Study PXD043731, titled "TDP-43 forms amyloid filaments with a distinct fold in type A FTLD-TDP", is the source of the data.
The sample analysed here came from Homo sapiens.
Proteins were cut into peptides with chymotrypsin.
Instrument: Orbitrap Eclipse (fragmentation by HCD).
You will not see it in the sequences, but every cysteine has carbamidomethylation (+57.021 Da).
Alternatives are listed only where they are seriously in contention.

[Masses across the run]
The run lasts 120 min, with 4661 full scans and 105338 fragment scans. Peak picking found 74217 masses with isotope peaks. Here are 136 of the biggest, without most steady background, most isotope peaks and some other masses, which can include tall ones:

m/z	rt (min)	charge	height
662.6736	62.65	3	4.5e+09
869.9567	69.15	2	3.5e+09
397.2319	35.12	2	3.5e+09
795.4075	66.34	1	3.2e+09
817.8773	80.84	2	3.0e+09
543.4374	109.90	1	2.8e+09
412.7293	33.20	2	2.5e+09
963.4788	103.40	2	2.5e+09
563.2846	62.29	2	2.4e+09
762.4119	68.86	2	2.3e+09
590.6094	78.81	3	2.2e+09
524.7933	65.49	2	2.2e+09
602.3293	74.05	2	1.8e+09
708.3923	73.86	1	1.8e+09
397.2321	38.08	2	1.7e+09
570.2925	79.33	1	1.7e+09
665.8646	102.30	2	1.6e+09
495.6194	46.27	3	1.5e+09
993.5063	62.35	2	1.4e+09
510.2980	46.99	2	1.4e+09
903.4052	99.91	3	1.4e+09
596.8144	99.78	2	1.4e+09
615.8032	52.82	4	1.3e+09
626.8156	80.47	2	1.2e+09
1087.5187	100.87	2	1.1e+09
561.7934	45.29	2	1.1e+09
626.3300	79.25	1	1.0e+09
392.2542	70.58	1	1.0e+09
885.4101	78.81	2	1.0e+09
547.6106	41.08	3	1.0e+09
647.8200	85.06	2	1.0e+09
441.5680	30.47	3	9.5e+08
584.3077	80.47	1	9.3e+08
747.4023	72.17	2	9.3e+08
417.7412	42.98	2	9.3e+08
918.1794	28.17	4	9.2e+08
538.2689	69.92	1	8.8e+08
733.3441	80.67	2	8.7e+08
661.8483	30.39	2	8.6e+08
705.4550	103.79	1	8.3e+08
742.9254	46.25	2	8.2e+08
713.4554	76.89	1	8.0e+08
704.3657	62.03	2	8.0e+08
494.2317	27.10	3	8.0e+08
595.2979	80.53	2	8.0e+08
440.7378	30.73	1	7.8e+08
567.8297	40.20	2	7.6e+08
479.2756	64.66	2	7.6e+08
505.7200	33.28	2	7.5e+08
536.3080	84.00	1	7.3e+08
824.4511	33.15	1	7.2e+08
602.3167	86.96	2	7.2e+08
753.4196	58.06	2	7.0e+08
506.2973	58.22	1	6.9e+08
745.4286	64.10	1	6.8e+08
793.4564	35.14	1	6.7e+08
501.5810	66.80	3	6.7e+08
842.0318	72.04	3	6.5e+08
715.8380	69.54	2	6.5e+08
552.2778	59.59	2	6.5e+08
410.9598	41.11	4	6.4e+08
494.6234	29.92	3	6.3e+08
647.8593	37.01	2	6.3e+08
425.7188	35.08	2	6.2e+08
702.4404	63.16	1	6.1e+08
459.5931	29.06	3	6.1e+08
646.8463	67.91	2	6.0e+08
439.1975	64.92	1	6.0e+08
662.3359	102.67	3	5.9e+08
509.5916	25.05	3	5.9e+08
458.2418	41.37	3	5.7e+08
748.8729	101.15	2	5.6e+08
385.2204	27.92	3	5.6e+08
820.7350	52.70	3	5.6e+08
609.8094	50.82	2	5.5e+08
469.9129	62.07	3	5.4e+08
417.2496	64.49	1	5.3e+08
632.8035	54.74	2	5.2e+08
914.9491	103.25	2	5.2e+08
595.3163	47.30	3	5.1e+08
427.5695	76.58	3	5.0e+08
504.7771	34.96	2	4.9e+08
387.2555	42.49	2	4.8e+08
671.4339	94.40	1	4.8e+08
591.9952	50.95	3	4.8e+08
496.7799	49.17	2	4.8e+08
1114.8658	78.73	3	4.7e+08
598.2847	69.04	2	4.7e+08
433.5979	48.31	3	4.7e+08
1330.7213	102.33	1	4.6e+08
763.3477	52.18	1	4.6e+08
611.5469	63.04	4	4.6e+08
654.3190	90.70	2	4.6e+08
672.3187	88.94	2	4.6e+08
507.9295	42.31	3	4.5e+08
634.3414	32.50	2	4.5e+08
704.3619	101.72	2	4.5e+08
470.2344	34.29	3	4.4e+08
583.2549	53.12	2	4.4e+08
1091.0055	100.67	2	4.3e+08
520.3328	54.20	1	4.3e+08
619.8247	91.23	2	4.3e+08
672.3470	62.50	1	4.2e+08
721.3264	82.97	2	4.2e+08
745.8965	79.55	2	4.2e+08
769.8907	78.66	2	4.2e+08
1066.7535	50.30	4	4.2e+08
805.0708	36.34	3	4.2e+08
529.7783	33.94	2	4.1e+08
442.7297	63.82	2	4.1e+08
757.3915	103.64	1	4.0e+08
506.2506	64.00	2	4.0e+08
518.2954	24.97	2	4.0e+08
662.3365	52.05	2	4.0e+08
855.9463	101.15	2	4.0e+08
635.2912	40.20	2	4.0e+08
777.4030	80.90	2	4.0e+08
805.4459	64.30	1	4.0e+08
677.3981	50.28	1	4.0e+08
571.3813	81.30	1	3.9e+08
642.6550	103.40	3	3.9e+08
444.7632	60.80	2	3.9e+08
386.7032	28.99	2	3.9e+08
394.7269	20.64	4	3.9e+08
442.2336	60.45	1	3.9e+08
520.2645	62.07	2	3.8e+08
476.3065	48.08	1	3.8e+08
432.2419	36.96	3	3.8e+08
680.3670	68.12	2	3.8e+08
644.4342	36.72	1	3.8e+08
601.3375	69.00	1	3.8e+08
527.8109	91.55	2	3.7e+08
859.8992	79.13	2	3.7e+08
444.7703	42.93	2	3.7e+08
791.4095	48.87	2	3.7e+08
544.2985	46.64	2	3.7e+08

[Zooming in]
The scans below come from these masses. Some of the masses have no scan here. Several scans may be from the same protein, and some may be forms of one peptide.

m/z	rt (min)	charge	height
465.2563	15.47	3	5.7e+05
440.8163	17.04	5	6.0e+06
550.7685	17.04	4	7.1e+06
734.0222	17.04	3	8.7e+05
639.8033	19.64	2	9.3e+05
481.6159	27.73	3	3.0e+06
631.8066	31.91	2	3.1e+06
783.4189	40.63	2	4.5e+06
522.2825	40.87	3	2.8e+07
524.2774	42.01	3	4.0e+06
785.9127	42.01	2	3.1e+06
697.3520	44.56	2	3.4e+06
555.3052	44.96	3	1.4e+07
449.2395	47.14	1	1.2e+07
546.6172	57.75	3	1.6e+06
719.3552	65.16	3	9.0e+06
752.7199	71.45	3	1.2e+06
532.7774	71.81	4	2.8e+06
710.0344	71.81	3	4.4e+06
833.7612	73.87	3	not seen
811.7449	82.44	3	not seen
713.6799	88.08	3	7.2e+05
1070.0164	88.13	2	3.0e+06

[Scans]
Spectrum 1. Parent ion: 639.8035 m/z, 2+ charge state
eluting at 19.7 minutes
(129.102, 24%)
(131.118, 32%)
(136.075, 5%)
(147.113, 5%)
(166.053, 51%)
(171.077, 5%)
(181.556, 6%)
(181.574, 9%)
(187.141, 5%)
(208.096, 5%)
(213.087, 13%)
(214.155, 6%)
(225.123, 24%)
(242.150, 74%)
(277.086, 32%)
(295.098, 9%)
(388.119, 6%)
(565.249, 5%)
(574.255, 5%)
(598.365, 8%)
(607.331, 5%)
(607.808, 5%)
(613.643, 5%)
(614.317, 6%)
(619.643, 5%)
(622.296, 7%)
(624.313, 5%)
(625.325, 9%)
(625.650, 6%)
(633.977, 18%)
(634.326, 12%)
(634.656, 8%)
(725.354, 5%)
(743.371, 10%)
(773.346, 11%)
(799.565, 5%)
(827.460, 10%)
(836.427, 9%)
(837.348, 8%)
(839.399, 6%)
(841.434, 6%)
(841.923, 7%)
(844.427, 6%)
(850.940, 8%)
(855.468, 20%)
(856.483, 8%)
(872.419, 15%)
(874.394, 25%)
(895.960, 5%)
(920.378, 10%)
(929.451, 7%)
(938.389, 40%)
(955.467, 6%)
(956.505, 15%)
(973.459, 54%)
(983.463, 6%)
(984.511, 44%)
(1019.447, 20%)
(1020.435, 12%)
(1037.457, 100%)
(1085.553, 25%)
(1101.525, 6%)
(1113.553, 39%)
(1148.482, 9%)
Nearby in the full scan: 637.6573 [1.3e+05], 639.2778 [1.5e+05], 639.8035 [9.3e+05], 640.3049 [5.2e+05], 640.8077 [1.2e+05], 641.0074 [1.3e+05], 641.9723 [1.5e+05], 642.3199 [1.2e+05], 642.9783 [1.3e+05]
First choice: LQVTRQEEEM(ox), firm
From: Myosin-11 (MYH11, P35749)
Interpreted peaks: y1+ = 166.053; y2+ = 295.098; y6+ = 837.348; y7+ = 938.389; y8+ = 1037.457; b2+ = 242.150; b5+ = 598.365; b7+ = 855.468; b8+ = 984.511; b9+ = 1113.553; y2-H2O+ = 277.086; y6-CH4SO+ = 773.346; y7-CH4SO+ = 874.394; y7-H2O+ = 920.378; y8-CH4SO+ = 973.459; y8-H2O+ = 1019.447; y8-NH3+ = 1020.435; y9-NH3+ = 1148.482; y9-H2O++ = 574.255; b2-NH3+ = 225.123; a2+ = 214.155; a9+ = 1085.553; precursor-CH4SO++ = 607.808

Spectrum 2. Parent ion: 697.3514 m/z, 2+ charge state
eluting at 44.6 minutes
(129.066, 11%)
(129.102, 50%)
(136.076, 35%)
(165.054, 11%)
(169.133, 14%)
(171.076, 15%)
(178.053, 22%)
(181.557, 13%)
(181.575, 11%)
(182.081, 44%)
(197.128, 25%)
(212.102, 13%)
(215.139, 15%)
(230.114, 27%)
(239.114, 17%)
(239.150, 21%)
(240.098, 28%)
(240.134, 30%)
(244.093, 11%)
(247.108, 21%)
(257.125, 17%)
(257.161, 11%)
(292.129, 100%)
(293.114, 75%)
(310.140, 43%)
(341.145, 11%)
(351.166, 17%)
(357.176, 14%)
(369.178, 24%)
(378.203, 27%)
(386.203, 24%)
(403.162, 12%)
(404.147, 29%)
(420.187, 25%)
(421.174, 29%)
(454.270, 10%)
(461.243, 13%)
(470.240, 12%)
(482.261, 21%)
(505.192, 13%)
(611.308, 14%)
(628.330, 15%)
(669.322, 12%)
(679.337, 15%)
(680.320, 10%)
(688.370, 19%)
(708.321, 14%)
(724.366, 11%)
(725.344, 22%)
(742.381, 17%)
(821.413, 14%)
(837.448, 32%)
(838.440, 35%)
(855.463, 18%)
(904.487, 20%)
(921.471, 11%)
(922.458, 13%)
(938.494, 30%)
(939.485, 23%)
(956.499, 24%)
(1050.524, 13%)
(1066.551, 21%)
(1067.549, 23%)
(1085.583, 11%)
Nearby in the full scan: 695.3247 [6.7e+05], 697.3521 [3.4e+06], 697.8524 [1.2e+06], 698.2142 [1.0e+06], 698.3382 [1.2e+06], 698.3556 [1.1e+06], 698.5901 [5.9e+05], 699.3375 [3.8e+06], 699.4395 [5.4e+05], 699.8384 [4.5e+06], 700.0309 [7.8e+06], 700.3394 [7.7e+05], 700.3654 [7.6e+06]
First choice: QKEIENLTQQY, firm
From: Myosin-11 (MYH11, P35749)
Interpreted peaks: y1+ = 182.081; y2+ = 310.140; b2+ = 257.161; b3+ = 386.203; b5+ = 628.330; b7+ = 855.463; b8+ = 956.499; y2-H2O+ = 292.129; y2-NH3+ = 293.114; y3-H2O+ = 420.187; y3-NH3+ = 421.174; b2-H2O+ = 239.150; b2-NH3+ = 240.134; b3-NH3+ = 369.178; b4-NH3+ = 482.261; b5-NH3+ = 611.308; b6-H2O+ = 724.366; b6-NH3+ = 725.344; b7-H2O+ = 837.448; b8-H2O+ = 938.494; b8-NH3+ = 939.485; b8-NH3++ = 470.240; b9-H2O+ = 1066.551; int. LT-H2O = 197.128; int. TQ-H2O = 212.102; int. LT = 215.139; int. TQ = 230.114; int. EN = 244.093; int. QQ = 257.125; int. IEN = 357.176; Y immonium = 136.076; b9-H2O+ isotope = 1067.549

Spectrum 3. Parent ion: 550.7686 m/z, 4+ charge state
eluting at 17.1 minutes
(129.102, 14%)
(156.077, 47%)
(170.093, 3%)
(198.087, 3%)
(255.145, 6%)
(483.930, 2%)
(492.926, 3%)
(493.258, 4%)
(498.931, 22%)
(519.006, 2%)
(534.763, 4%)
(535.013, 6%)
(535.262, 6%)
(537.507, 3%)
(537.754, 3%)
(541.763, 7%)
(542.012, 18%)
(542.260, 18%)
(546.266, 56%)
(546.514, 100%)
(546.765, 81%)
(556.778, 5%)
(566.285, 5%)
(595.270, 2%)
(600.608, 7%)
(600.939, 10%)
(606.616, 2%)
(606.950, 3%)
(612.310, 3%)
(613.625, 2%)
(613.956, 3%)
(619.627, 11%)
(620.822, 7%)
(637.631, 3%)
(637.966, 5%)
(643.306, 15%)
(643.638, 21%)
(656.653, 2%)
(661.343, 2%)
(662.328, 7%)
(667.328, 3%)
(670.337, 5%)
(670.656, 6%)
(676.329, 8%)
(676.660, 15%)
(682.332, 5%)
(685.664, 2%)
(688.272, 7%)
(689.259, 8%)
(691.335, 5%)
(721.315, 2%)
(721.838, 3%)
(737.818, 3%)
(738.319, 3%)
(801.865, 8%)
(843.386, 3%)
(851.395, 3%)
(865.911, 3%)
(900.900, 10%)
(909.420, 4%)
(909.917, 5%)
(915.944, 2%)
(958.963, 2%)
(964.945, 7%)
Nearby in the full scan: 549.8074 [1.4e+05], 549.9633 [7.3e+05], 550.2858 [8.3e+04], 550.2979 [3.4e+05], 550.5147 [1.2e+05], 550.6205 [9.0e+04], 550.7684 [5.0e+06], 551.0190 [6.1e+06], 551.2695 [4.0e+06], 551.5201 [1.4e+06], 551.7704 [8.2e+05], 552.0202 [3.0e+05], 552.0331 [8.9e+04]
First choice: QSKCSDGERARAELNDKVH, firm
From: Myosin-11 (MYH11, P35749)
Interpreted peaks: y1+ = 156.077; y2+ = 255.145; y5+ = 612.310; y13+++ = 498.931; y15+++ = 566.285; y16+++ = 619.627; y17+++ = 662.328; y18+++ = 691.335; b16++ = 909.420; b16+++ = 606.616; b18+++ = 682.332; b2-H2O+ = 198.087; b6-H2O+ = 688.272; b6-NH3+ = 689.259; b15-NH3++ = 843.386; b16-NH3++ = 900.900; b17-NH3++ = 964.945; precursor-H2O++++ = 546.266; precursor-NH3++++ = 546.514; precursor-NH3++++ isotope = 546.765; b16+++ isotope = 606.950; b16++ isotope = 909.917

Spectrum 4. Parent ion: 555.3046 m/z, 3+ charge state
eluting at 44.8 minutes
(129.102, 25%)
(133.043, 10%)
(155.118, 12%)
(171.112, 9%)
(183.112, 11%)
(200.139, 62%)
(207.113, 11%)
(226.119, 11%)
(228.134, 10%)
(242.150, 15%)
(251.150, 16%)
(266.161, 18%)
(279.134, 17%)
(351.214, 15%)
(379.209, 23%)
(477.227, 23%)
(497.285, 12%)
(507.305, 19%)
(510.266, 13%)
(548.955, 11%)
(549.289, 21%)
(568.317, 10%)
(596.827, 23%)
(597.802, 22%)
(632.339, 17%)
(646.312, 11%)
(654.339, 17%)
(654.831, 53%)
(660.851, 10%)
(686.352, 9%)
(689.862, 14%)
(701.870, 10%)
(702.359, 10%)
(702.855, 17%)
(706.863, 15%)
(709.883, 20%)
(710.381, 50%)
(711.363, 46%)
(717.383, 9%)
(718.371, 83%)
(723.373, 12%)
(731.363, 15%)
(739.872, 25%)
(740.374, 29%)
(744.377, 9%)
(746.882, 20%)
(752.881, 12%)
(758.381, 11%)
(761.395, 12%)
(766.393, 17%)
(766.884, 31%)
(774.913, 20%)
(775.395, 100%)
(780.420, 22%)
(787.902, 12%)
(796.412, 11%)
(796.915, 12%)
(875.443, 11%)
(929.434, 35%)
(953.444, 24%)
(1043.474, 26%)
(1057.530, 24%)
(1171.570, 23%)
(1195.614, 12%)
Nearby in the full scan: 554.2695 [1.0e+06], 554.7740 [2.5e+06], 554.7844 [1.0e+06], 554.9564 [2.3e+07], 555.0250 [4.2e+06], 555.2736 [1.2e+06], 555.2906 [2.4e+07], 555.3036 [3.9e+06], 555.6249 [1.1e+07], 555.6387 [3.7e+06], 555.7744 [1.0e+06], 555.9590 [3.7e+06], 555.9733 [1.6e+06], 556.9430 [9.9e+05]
First choice: no confident match

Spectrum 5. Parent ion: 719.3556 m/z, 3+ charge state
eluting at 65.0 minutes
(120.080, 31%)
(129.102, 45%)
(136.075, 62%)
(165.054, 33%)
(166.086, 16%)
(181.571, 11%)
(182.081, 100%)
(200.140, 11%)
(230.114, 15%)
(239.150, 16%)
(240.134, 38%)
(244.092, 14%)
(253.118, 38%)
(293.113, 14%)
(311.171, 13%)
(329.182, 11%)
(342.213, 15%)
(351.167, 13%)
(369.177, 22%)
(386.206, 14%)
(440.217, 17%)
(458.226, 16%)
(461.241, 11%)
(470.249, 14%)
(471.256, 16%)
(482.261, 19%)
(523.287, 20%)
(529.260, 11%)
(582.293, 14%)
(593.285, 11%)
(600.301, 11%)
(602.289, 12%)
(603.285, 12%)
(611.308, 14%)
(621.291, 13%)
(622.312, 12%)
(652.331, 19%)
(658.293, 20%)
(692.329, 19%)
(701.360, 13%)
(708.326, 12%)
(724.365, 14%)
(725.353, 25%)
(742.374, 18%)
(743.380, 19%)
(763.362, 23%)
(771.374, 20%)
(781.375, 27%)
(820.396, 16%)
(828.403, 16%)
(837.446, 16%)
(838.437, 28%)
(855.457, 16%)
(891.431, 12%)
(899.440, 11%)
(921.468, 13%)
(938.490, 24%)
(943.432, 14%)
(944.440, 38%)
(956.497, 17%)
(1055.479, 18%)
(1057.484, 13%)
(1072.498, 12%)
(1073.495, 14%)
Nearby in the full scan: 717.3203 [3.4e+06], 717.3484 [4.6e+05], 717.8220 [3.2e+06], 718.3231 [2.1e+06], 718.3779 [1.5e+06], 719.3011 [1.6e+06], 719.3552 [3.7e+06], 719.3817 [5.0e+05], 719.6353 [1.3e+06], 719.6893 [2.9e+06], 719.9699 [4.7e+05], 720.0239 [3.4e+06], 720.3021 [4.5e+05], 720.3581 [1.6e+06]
Against scan 2, this peptide measures about 762.36 Da heavier. The peaks in common include scan 2's b3+, b7+, b8+ and y1+. Moved by the same mass: scan 2's y2+ to 1072.498 (y9+ here).
First choice: QKEIENLTQQYEEKAAAY, firm
From: Myosin-11 (MYH11, P35749)
Interpreted peaks: y1+ = 182.081; y2+ = 253.118; y5+ = 523.287; y6+ = 652.331; y7+ = 781.375; y8+ = 944.440; y9+ = 1072.498; b3+ = 386.206; b6+ = 742.374; b7+ = 855.457; b8+ = 956.497; y7-H2O+ = 763.362; y9-NH3+ = 1055.479; b2-H2O+ = 239.150; b2-NH3+ = 240.134; b2-H2O++ = 120.080; b3-NH3+ = 369.177; b4-NH3+ = 482.261; b5-NH3+ = 611.308; b6-H2O+ = 724.365; b6-NH3+ = 725.353; b7-H2O+ = 837.446; b7-NH3+ = 838.437; b8-H2O+ = 938.490; b8-NH3++ = 470.249; int. KA = 200.140; int. TQ = 230.114; int. EN = 244.092; int. YE = 293.113; int. NLT-H2O = 311.171; int. NLT = 329.182; int. KAAA = 342.213; int. ENLT = 458.226; int. LTQQ = 471.256; Y immonium = 136.075; y9+ isotope = 1073.495

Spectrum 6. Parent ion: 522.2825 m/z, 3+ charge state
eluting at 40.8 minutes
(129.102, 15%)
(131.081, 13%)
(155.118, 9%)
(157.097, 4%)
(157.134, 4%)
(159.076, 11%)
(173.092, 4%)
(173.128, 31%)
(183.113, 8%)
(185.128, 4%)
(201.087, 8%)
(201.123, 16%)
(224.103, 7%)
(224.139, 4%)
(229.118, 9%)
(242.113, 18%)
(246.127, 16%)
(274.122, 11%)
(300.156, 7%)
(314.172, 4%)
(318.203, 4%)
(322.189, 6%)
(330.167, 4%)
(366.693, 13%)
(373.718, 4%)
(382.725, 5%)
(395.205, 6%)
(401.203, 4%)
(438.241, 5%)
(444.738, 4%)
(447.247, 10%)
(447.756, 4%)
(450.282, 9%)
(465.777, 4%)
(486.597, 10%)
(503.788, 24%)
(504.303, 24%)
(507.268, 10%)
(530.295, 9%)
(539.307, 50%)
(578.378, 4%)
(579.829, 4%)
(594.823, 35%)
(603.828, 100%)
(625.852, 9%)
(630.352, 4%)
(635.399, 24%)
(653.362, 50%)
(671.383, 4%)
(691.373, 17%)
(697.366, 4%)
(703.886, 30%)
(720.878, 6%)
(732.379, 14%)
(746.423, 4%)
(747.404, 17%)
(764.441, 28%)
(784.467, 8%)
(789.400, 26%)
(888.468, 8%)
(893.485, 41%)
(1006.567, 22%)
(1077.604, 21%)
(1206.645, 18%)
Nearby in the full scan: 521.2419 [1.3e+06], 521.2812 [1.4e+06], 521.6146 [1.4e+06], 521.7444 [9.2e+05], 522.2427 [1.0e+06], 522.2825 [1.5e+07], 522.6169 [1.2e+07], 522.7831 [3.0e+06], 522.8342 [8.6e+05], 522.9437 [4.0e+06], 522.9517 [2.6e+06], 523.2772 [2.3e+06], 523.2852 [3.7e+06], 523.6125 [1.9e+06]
First choice: ASTVEALEEGKKRF, firm
From: Myosin-11 (MYH11, P35749)
Interpreted peaks: y2+ = 322.189; y3+ = 450.282; y4+ = 578.378; y5+ = 635.399; y5++ = 318.203; y6+ = 764.441; y6++ = 382.725; y7+ = 893.485; y7++ = 447.247; y8+ = 1006.567; y8++ = 503.788; y9+ = 1077.604; y9++ = 539.307; y10+ = 1206.645; y10++ = 603.828; y11++ = 653.362; y12++ = 703.886; y13++ = 747.404; b2+ = 159.076; y6-H2O++ = 373.718; y7-H2O++ = 438.241; y10-H2O++ = 594.823; b3-H2O+ = 242.113; b13-H2O++ = 691.373; a2+ = 131.081; int. AL-CO = 157.134; int. EA-CO = 173.092; int. TV-CO = 173.128; int. TV-H2O = 183.113; int. AL = 185.128; int. EA = 201.087; int. TV = 201.123; int. VE = 229.118; int. VEA = 300.156; int. EAL = 314.172; int. TVE = 330.167; int. TVEA = 401.203

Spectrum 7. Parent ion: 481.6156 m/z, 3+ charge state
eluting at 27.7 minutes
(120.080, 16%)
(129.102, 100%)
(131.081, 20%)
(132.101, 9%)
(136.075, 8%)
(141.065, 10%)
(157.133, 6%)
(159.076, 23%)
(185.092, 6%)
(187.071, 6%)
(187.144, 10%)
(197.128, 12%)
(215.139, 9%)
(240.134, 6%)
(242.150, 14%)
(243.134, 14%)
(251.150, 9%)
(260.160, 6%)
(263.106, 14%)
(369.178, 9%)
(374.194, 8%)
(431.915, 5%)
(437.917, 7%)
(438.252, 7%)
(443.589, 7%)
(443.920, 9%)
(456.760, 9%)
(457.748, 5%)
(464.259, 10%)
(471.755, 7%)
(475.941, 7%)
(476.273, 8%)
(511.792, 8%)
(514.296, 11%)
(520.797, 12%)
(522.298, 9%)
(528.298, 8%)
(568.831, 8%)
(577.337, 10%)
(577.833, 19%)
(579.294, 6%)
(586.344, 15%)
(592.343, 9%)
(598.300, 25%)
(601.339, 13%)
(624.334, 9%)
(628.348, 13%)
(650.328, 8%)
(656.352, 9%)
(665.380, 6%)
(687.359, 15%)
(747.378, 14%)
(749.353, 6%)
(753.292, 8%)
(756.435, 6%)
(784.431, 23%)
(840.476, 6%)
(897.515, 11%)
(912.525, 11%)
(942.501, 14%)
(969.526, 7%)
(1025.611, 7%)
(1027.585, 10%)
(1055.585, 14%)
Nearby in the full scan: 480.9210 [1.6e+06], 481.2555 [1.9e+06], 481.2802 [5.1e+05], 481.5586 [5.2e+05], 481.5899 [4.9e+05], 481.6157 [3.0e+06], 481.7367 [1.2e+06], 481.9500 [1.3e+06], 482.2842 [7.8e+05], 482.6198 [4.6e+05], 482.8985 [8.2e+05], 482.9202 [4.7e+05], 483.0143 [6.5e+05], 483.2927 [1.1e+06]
First choice: SAIKGREEAIKQL, firm
From: Myosin-11 (MYH11, P35749)
Interpreted peaks: y1+ = 132.101; y2+ = 260.160; y9++ = 522.298; y10++ = 586.344; b2+ = 159.076; b9+ = 942.501; b9++ = 471.755; b10+ = 1055.585; b10++ = 528.298; b11++ = 592.343; y2-H2O+ = 242.150; y2-NH3+ = 243.134; y10-H2O++ = 577.337; y10-NH3++ = 577.833; b2-H2O+ = 141.065; a2+ = 131.081; a10+ = 1027.585; precursor-NH3+++ = 475.941; precursor-NH3+++ isotope = 476.273

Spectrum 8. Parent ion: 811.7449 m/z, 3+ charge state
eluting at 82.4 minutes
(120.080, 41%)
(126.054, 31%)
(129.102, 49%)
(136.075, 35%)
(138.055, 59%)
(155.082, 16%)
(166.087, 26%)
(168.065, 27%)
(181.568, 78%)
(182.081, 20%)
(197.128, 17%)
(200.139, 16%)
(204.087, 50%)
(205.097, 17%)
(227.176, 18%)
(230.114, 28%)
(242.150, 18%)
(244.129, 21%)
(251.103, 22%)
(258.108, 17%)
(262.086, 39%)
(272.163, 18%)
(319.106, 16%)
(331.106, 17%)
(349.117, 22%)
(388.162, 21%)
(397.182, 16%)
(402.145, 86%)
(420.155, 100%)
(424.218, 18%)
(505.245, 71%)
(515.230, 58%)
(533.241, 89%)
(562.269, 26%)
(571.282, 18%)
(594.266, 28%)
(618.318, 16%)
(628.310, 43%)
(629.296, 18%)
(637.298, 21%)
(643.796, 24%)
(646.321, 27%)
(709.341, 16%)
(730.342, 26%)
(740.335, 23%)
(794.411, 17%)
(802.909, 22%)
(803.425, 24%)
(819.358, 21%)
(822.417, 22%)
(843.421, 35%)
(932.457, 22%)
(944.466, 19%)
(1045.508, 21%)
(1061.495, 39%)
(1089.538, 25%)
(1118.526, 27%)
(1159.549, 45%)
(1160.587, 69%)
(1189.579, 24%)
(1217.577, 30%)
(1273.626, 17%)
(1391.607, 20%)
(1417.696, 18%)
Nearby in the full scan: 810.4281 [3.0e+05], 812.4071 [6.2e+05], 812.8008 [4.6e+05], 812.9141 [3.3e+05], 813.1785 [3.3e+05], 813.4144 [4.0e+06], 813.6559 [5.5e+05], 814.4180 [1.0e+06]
First choice: EERISDLTTNLAEEEEKAKNL via the M+1 peak, good
From: Myosin-11 (MYH11, P35749)
Interpreted peaks: y9+ = 1089.538; y10+ = 1160.587; b6+ = 730.342; b7+ = 843.421; b8+ = 944.466; b9+ = 1045.508; b10+ = 1159.549; b3-H2O+ = 397.182; b10-H2O++ = 571.282; b11-NH3++ = 628.310

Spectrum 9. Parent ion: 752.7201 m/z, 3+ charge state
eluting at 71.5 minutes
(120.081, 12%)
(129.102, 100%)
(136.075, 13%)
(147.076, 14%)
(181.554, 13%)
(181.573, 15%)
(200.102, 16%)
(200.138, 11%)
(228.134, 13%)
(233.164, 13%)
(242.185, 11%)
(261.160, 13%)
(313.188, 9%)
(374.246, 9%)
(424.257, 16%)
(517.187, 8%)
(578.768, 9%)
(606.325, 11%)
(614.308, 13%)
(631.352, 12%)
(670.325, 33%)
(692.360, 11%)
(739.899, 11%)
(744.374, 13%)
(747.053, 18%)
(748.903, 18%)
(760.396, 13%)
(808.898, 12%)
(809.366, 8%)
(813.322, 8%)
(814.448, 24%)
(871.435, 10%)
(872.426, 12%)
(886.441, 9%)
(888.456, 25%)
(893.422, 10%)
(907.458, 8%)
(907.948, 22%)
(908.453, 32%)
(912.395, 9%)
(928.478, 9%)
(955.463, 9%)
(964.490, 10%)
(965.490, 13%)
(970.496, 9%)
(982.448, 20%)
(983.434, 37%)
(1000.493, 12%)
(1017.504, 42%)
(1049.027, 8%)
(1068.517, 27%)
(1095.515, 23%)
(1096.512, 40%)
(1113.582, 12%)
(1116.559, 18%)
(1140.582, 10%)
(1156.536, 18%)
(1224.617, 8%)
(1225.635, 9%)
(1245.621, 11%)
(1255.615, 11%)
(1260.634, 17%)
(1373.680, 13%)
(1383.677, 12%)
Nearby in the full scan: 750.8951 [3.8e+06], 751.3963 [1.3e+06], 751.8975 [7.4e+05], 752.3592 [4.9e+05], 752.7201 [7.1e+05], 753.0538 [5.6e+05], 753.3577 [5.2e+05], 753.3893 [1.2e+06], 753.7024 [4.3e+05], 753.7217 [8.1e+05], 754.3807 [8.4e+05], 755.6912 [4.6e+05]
First choice: EAKIAQLEEQVEQEAREKQ, firm
From: Myosin-11 (MYH11, P35749)
Interpreted peaks: y1+ = 147.076; y5+ = 631.352; y6+ = 760.396; y7+ = 888.456; y8+ = 1017.504; y9+ = 1116.559; y11+ = 1373.680; y14++ = 872.426; y15++ = 907.948; y16++ = 964.490; b10+ = 1140.582; y7-NH3+ = 871.435; y10-NH3++ = 614.308; b4-H2O+ = 424.257; precursor-NH3+++ = 747.053; int. IAQ = 313.188; y15++ isotope = 908.453

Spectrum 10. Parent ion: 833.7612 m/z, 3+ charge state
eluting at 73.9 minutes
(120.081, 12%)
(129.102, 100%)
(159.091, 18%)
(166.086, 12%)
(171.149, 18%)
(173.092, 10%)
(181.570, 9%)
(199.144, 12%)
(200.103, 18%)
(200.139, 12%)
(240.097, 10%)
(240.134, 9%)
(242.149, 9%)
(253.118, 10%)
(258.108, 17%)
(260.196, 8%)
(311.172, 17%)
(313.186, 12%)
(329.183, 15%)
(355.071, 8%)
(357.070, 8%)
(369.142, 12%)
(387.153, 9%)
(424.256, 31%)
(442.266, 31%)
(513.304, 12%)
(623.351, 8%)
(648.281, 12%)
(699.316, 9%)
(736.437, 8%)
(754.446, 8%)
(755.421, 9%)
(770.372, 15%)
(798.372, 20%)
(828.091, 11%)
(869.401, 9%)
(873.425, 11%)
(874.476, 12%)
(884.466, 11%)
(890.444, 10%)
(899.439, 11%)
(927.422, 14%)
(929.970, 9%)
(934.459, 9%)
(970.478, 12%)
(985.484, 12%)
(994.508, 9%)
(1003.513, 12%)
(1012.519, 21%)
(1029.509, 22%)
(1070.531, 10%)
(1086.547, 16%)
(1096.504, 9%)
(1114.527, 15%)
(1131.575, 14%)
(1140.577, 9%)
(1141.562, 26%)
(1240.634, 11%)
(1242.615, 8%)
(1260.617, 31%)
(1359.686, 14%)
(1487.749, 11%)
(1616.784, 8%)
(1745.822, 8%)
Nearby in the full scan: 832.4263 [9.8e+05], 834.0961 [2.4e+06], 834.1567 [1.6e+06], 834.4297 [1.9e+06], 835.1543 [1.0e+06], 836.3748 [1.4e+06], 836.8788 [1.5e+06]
Compared with scan 9, the neutral mass is about 243.12 Da heavier. Shared peaks include scan 9's b10+. Shifted by that mass: scan 9's y5+ to 874.476 (y8+ here), y6+ to 1003.513 (y9+ here), y7+ to 1131.575 (y10+ here), y8+ to 1260.617 (y11+ here), y9+ to 1359.686 (y12+ here).
First choice: EAKIAQLEEQVEQEAREKQAAT, firm
From: Myosin-11 (MYH11, P35749)
Interpreted peaks: y8+ = 874.476; y9+ = 1003.513; y10+ = 1131.575; y11+ = 1260.617; y12+ = 1359.686; y13+ = 1487.749; y14+ = 1616.784; y15+ = 1745.822; y15++ = 873.425; y16++ = 929.970; y18++ = 1029.509; b3+ = 329.183; b4+ = 442.266; b5+ = 513.304; b7+ = 754.446; b9+ = 1012.519; b10+ = 1140.577; y11-H2O+ = 1242.615; y17-NH3++ = 985.484; b3-H2O+ = 311.172; b4-H2O+ = 424.256; b6-H2O+ = 623.351; b7-H2O+ = 736.437; b9-H2O+ = 994.508; a2+ = 173.092; precursor-NH3+++ = 828.091; int. AQ = 200.103; int. AK = 200.139; int. EQ-H2O = 240.097; int. QL = 242.149; int. EQ = 258.108; int. IAQ = 313.186; int. EEQ-H2O = 369.142; int. EEQ = 387.153

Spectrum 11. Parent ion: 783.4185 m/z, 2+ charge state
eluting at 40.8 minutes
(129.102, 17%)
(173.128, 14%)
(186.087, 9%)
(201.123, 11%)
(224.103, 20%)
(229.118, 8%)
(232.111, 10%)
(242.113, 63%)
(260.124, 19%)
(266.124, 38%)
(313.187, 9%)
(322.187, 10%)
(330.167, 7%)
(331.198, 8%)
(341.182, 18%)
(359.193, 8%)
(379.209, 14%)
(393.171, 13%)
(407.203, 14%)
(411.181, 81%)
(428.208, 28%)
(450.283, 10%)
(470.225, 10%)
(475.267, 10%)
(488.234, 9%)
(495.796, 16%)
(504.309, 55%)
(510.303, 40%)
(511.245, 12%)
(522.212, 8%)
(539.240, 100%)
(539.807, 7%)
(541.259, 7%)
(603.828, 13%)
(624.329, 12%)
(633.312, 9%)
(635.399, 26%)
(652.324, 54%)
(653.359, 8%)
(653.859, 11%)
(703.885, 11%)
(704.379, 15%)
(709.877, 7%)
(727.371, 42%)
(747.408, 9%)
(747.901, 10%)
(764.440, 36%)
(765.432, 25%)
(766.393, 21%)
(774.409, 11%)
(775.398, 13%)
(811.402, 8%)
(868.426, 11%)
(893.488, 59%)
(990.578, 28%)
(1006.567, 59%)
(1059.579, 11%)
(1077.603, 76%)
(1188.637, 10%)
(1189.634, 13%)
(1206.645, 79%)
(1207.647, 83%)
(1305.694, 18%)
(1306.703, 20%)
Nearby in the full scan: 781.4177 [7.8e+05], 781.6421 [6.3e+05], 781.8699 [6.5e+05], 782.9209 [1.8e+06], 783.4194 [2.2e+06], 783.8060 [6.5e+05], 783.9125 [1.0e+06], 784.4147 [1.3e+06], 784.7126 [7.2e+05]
First choice: ASTVEALEEGKKRF via the M+1 peak, firm
From: Myosin-11 (MYH11, P35749)
Interpreted peaks: y2+ = 322.187; y3+ = 450.283; y5+ = 635.399; y6+ = 764.440; y7+ = 893.488; y8+ = 1006.567; y9+ = 1077.603; y10+ = 1206.645; y10++ = 603.828; y11++ = 653.359; y12++ = 703.885; y13++ = 747.408; b3+ = 260.124; b4+ = 359.193; b5+ = 488.234; y10-H2O+ = 1188.637; b3-H2O+ = 242.113; b4-H2O+ = 341.182; b5-H2O+ = 470.225; b6-H2O+ = 541.259; a4+ = 331.198; precursor-NH3++ = 774.409; int. TVE = 330.167; y11++ isotope = 653.859; y10-H2O+ isotope = 1189.634; y10+ isotope = 1207.647

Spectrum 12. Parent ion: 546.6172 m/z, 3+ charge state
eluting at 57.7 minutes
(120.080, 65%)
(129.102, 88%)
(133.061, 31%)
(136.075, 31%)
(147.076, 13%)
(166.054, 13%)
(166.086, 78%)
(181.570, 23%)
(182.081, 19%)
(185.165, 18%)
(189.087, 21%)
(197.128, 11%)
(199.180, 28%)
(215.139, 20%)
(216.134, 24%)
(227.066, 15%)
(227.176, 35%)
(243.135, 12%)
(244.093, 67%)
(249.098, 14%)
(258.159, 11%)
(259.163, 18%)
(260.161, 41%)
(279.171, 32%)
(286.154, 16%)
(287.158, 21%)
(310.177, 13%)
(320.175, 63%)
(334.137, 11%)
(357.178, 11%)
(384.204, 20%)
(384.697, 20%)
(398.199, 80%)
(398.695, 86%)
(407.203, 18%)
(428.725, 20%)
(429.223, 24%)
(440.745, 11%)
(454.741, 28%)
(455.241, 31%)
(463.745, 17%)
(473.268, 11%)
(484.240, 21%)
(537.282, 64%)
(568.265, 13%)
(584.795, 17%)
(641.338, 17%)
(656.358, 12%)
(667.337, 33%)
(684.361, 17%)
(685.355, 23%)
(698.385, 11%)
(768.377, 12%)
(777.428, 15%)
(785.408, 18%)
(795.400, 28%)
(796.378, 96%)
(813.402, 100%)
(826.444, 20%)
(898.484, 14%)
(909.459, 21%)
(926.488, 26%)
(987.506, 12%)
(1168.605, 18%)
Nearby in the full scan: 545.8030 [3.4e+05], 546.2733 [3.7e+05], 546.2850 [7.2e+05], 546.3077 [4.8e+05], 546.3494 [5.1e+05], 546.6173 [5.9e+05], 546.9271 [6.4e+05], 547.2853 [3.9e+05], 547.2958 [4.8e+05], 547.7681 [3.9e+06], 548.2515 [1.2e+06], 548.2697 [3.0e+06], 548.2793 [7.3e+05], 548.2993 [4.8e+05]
First choice: DQLLAEEKNISSKY, good
From: Myosin-11 (MYH11, P35749)
Interpreted peaks: y1+ = 182.081; y2+ = 310.177; y4+ = 484.240; y10++ = 584.795; y11++ = 641.338; b2+ = 244.093; b3+ = 357.178; y2-NH3++ = 147.076; b2-NH3+ = 227.066; b8-H2O+ = 909.459; b8-H2O++ = 455.241; Y immonium = 136.075

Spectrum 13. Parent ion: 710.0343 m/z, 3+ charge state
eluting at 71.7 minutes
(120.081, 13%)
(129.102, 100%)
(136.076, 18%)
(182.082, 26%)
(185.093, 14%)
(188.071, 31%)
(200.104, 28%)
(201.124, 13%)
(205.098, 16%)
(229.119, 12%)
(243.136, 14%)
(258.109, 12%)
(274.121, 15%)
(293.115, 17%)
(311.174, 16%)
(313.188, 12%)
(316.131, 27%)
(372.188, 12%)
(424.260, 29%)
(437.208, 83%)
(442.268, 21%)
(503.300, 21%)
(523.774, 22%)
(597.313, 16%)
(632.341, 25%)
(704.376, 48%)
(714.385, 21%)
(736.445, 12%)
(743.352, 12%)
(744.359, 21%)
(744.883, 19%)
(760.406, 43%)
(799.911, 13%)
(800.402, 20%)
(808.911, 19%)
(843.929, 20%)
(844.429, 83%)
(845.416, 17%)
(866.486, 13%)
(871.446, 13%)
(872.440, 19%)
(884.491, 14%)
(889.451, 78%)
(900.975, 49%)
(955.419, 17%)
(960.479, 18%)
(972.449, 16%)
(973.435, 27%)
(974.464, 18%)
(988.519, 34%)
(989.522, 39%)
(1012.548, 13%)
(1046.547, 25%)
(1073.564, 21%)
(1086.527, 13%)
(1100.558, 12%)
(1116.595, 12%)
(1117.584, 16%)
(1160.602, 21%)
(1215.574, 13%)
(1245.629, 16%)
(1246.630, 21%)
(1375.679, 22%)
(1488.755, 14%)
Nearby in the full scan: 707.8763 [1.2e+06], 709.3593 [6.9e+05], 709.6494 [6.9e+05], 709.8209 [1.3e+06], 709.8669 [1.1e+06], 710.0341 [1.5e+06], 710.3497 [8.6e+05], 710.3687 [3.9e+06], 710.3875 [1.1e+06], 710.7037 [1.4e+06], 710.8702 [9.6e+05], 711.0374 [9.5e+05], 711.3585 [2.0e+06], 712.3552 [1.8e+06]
Relative to scan 9, this peptide measures about 128.06 Da lighter. Shifted by that mass: that scan's b10+ to 1012.548 (b9+ here), y5+ to 503.300 (y4+ here), y6+ to 632.341 (y5+ here), y7+ to 760.406 (y6+ here), y8+ to 889.451 (y7+ here).
First choice: EAKIAQLEEQVEQEAREK, firm
From: Myosin-11 (MYH11, P35749)
Interpreted peaks: y4+ = 503.300; y5+ = 632.341; y6+ = 760.406; y7+ = 889.451; y8+ = 988.519; y9+ = 1116.595; y10+ = 1245.629; y14++ = 843.929; b4+ = 442.268; b9+ = 1012.548; y1-H2O+ = 129.102; y6-NH3++ = 372.188; y7-H2O+ = 871.446; y13-NH3++ = 799.911; b3-H2O+ = 311.174; b4-H2O+ = 424.260; b7-H2O+ = 736.445; b8-NH3+ = 866.486; precursor-NH3+++ = 704.376; y8+ isotope = 989.522; y10+ isotope = 1246.630

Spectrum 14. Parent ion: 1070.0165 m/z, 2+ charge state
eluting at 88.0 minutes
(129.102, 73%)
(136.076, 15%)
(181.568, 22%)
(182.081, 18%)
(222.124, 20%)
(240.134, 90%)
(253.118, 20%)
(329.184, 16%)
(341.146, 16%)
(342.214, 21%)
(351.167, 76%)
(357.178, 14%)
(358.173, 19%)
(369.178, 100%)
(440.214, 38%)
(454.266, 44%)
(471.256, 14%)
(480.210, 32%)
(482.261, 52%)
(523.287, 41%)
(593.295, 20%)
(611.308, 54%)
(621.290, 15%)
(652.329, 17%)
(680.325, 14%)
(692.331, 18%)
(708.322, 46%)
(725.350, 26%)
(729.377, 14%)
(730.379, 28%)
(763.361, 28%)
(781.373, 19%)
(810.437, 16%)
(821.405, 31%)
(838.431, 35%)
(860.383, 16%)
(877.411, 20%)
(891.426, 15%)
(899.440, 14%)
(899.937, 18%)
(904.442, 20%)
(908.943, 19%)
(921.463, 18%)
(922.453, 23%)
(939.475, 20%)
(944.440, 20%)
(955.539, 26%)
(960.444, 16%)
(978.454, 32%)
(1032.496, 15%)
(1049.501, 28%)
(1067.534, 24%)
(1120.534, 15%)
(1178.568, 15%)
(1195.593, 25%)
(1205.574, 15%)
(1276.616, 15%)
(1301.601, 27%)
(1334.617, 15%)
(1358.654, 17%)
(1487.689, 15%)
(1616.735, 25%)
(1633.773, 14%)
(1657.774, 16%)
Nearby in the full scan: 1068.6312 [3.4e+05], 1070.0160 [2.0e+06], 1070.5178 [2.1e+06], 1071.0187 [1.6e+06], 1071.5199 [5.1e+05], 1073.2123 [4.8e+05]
Against scan 5, the neutral mass is about 17.03 Da lighter. The peaks in common include scan 5's y1+, y2+, y5+, y6+, y7+ and y8+. Shifted by that mass: scan 5's b3+ to 369.178, b6+ to 725.350, b7+ to 838.431, b8+ to 939.475.
First choice: (pyro)-QKEIENLTQQYEEKAAAY, firm
From: Myosin-11 (MYH11, P35749)
Interpreted peaks: y1+ = 182.081; y2+ = 253.118; y5+ = 523.287; y6+ = 652.329; y7+ = 781.373; y8+ = 944.440; y11+ = 1301.601; y14+ = 1657.774; b2+ = 240.134; b3+ = 369.178; b4+ = 482.261; b5+ = 611.308; b6+ = 725.350; b7+ = 838.431; b8+ = 939.475; b9+ = 1067.534; b10+ = 1195.593; b11+ = 1358.654; b12+ = 1487.689; b13+ = 1616.735; y7-H2O+ = 763.361; y15-NH3++ = 877.411; b2-H2O+ = 222.124; b3-H2O+ = 351.167; b5-H2O+ = 593.295; b6-NH3+ = 708.322; b7-NH3+ = 821.405; b8-H2O+ = 921.463; b8-NH3+ = 922.453; b10-NH3+ = 1178.568; b15-H2O++ = 899.440; b15-NH3++ = 899.937; a4+ = 454.266; a7+ = 810.437; int. NLT = 329.184; int. KAAA = 342.214; int. IEN = 357.178; int. TQQ = 358.173; int. LTQQ = 471.256; Y immonium = 136.076

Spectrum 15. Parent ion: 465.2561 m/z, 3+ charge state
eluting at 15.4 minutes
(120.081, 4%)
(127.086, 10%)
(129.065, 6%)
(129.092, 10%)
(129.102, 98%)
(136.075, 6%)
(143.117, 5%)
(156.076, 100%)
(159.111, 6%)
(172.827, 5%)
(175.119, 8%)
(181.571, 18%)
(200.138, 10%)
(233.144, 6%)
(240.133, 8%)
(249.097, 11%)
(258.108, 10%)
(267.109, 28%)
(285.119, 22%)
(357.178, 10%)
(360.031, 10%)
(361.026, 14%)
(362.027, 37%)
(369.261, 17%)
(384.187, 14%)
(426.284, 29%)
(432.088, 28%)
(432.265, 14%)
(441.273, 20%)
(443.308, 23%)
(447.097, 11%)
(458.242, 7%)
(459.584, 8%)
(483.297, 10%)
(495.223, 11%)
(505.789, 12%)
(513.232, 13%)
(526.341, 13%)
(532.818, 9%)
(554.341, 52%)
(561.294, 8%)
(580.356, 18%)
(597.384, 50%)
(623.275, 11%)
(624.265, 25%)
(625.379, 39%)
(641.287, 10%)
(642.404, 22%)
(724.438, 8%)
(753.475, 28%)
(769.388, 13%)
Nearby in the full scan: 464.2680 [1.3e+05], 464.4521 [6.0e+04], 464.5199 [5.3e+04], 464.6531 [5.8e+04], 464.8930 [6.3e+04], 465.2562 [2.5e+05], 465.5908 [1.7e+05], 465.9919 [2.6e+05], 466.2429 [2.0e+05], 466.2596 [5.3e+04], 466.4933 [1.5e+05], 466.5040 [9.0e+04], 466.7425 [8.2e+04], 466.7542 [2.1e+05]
First choice: RVLGQAKQEVEH, firm
From: Myosin-11 (MYH11, P35749)
Interpreted peaks: y1+ = 156.076; y2+ = 285.119; y3+ = 384.187; y4+ = 513.232; y5+ = 641.287; y6+ = 769.388; b3+ = 369.261; b4+ = 426.284; b5+ = 554.341; b6+ = 625.379; b7+ = 753.475; b8++ = 441.273; b9++ = 505.789; y2-H2O+ = 267.109; y4-H2O+ = 495.223; y5-H2O+ = 623.275; y5-NH3+ = 624.265; y10-NH3++ = 561.294; b2-NH3++ = 120.081; b8-H2O++ = 432.265; a6+ = 597.384; precursor-NH3+++ = 459.584; int. AK = 200.138; int. QE = 258.108; int. QEV = 357.178

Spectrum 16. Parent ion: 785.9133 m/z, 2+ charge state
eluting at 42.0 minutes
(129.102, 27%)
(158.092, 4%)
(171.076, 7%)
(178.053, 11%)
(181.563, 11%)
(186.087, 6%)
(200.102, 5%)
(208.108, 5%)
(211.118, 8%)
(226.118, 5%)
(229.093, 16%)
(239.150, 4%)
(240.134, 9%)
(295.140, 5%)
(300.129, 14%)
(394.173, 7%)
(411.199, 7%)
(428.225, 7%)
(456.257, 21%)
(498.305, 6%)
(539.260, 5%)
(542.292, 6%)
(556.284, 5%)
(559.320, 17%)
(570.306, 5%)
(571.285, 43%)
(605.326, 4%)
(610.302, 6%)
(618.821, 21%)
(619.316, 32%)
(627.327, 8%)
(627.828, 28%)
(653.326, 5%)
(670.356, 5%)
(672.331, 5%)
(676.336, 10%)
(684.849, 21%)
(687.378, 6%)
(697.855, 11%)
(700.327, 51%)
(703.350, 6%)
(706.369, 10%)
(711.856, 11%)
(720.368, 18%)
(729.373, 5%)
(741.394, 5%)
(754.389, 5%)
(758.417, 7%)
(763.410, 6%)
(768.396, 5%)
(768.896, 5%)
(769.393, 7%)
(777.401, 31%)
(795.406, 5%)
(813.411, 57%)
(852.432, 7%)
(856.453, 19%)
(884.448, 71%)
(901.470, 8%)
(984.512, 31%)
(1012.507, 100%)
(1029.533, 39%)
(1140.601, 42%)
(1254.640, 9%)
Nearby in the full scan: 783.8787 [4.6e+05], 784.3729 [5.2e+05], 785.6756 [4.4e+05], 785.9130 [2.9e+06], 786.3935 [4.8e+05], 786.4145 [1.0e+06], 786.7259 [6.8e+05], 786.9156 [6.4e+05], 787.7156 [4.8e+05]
First choice: ARLDDEIAQKNNAL, firm
From: Myosin-11 (MYH11, P35749)
Interpreted peaks: y5+ = 559.320; y6+ = 687.378; y7+ = 758.417; b4+ = 456.257; b5+ = 571.285; b6+ = 700.327; b7+ = 813.411; b8+ = 884.448; b9+ = 1012.507; b10+ = 1140.601; b11+ = 1254.640; b11++ = 627.828; b12++ = 684.849; b13++ = 720.368; y5-NH3+ = 542.292; y6-NH3+ = 670.356; y7-NH3+ = 741.394; b2-NH3+ = 211.118; b7-H2O+ = 795.406; b11-H2O++ = 618.821; b11-NH3++ = 619.316; b12-NH3++ = 676.336; b13-NH3++ = 711.856; a6+ = 672.331; a8+ = 856.453; a9+ = 984.512; precursor-NH3++ = 777.401; int. NA-CO = 158.092; int. NA = 186.087; int. AQ = 200.102; int. NN = 229.093; int. NNA = 300.129; int. KNNA = 428.225

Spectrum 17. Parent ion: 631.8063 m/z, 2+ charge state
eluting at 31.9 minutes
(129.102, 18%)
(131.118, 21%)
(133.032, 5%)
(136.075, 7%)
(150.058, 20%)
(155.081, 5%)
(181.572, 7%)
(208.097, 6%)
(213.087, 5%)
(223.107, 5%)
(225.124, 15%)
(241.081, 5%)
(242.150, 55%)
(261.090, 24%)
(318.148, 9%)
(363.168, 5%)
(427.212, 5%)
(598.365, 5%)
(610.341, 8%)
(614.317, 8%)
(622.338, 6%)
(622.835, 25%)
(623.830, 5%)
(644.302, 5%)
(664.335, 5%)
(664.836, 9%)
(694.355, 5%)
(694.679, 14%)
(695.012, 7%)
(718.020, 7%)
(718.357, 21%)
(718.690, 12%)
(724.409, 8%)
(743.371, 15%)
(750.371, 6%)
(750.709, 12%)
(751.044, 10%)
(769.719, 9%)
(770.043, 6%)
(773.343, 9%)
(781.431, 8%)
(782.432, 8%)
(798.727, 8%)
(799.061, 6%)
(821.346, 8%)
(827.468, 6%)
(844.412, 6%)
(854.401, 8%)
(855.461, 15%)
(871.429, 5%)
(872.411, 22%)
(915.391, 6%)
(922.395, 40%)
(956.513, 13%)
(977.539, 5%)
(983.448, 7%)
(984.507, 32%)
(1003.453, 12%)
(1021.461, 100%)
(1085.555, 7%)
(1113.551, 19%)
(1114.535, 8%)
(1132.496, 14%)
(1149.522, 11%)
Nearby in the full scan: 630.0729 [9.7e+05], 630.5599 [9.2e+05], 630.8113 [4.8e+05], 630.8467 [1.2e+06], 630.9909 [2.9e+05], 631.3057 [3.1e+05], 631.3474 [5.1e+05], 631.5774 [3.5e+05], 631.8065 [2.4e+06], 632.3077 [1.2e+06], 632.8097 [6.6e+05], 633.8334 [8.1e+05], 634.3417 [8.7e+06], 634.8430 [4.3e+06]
Relative to scan 1, this peptide measures about 15.99 Da lighter. Recurring here: that scan's b2+, b5+, b7+, b8+ and b9+. Shifted by that mass: that scan's y1+ to 150.058, y6+ to 821.346, y7+ to 922.395, y8+ to 1021.461.
First choice: LQVTRQEEEM, firm
From: Myosin-11 (MYH11, P35749)
Interpreted peaks: y1+ = 150.058; y6+ = 821.346; y7+ = 922.395; y8+ = 1021.461; y9+ = 1149.522; b2+ = 242.150; b5+ = 598.365; b7+ = 855.461; b8+ = 984.507; b9+ = 1113.551; y2-H2O+ = 261.090; y8-H2O+ = 1003.453; y9-NH3+ = 1132.496; b2-NH3+ = 225.124; a7+ = 827.468; a8+ = 956.513; a9+ = 1085.555

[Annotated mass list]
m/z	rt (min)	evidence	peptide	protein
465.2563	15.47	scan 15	RVLGQAKQEVEH	MYH11
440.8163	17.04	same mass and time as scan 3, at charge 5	QSKCSDGERARAELNDKVH	MYH11
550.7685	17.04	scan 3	QSKCSDGERARAELNDKVH	MYH11
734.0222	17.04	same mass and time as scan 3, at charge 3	QSKCSDGERARAELNDKVH	MYH11
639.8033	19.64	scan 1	LQVTRQEEEM(ox)	MYH11
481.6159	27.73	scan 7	SAIKGREEAIKQL	MYH11
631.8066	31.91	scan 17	LQVTRQEEEM	MYH11
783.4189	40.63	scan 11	ASTVEALEEGKKRF via the M+1 peak	MYH11
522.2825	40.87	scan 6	ASTVEALEEGKKRF	MYH11
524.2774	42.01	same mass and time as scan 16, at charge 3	ARLDDEIAQKNNAL	MYH11
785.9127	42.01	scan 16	ARLDDEIAQKNNAL	MYH11
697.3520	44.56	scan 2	QKEIENLTQQY	MYH11
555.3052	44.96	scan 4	unassigned	-
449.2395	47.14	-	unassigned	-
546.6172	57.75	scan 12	DQLLAEEKNISSKY	MYH11
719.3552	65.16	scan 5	QKEIENLTQQYEEKAAAY	MYH11
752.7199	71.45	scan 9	EAKIAQLEEQVEQEAREKQ	MYH11
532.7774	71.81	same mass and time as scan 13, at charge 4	EAKIAQLEEQVEQEAREK	MYH11
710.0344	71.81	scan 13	EAKIAQLEEQVEQEAREK	MYH11
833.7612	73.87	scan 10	EAKIAQLEEQVEQEAREKQAAT	MYH11
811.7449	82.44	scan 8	EERISDLTTNLAEEEEKAKNL via the M+1 peak	MYH11
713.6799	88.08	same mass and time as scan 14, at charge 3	(pyro)-QKEIENLTQQYEEKAAAY	MYH11
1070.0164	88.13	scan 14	(pyro)-QKEIENLTQQYEEKAAAY	MYH11

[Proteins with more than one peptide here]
- Scans 1, 2, 3, 5, 6, 7, 8, 9, 10, 11, 12, 13, 14, 15, 16 and 17: 13 peptides of Myosin-11 (MYH11, P35749). These scans cover residues 845-854, 1005-1025, 1097-1110, 1241-1252, 1265-1283, 1384-1415, 1454-1467, 1635-1647 and 1820-1841 of its 1972 residues.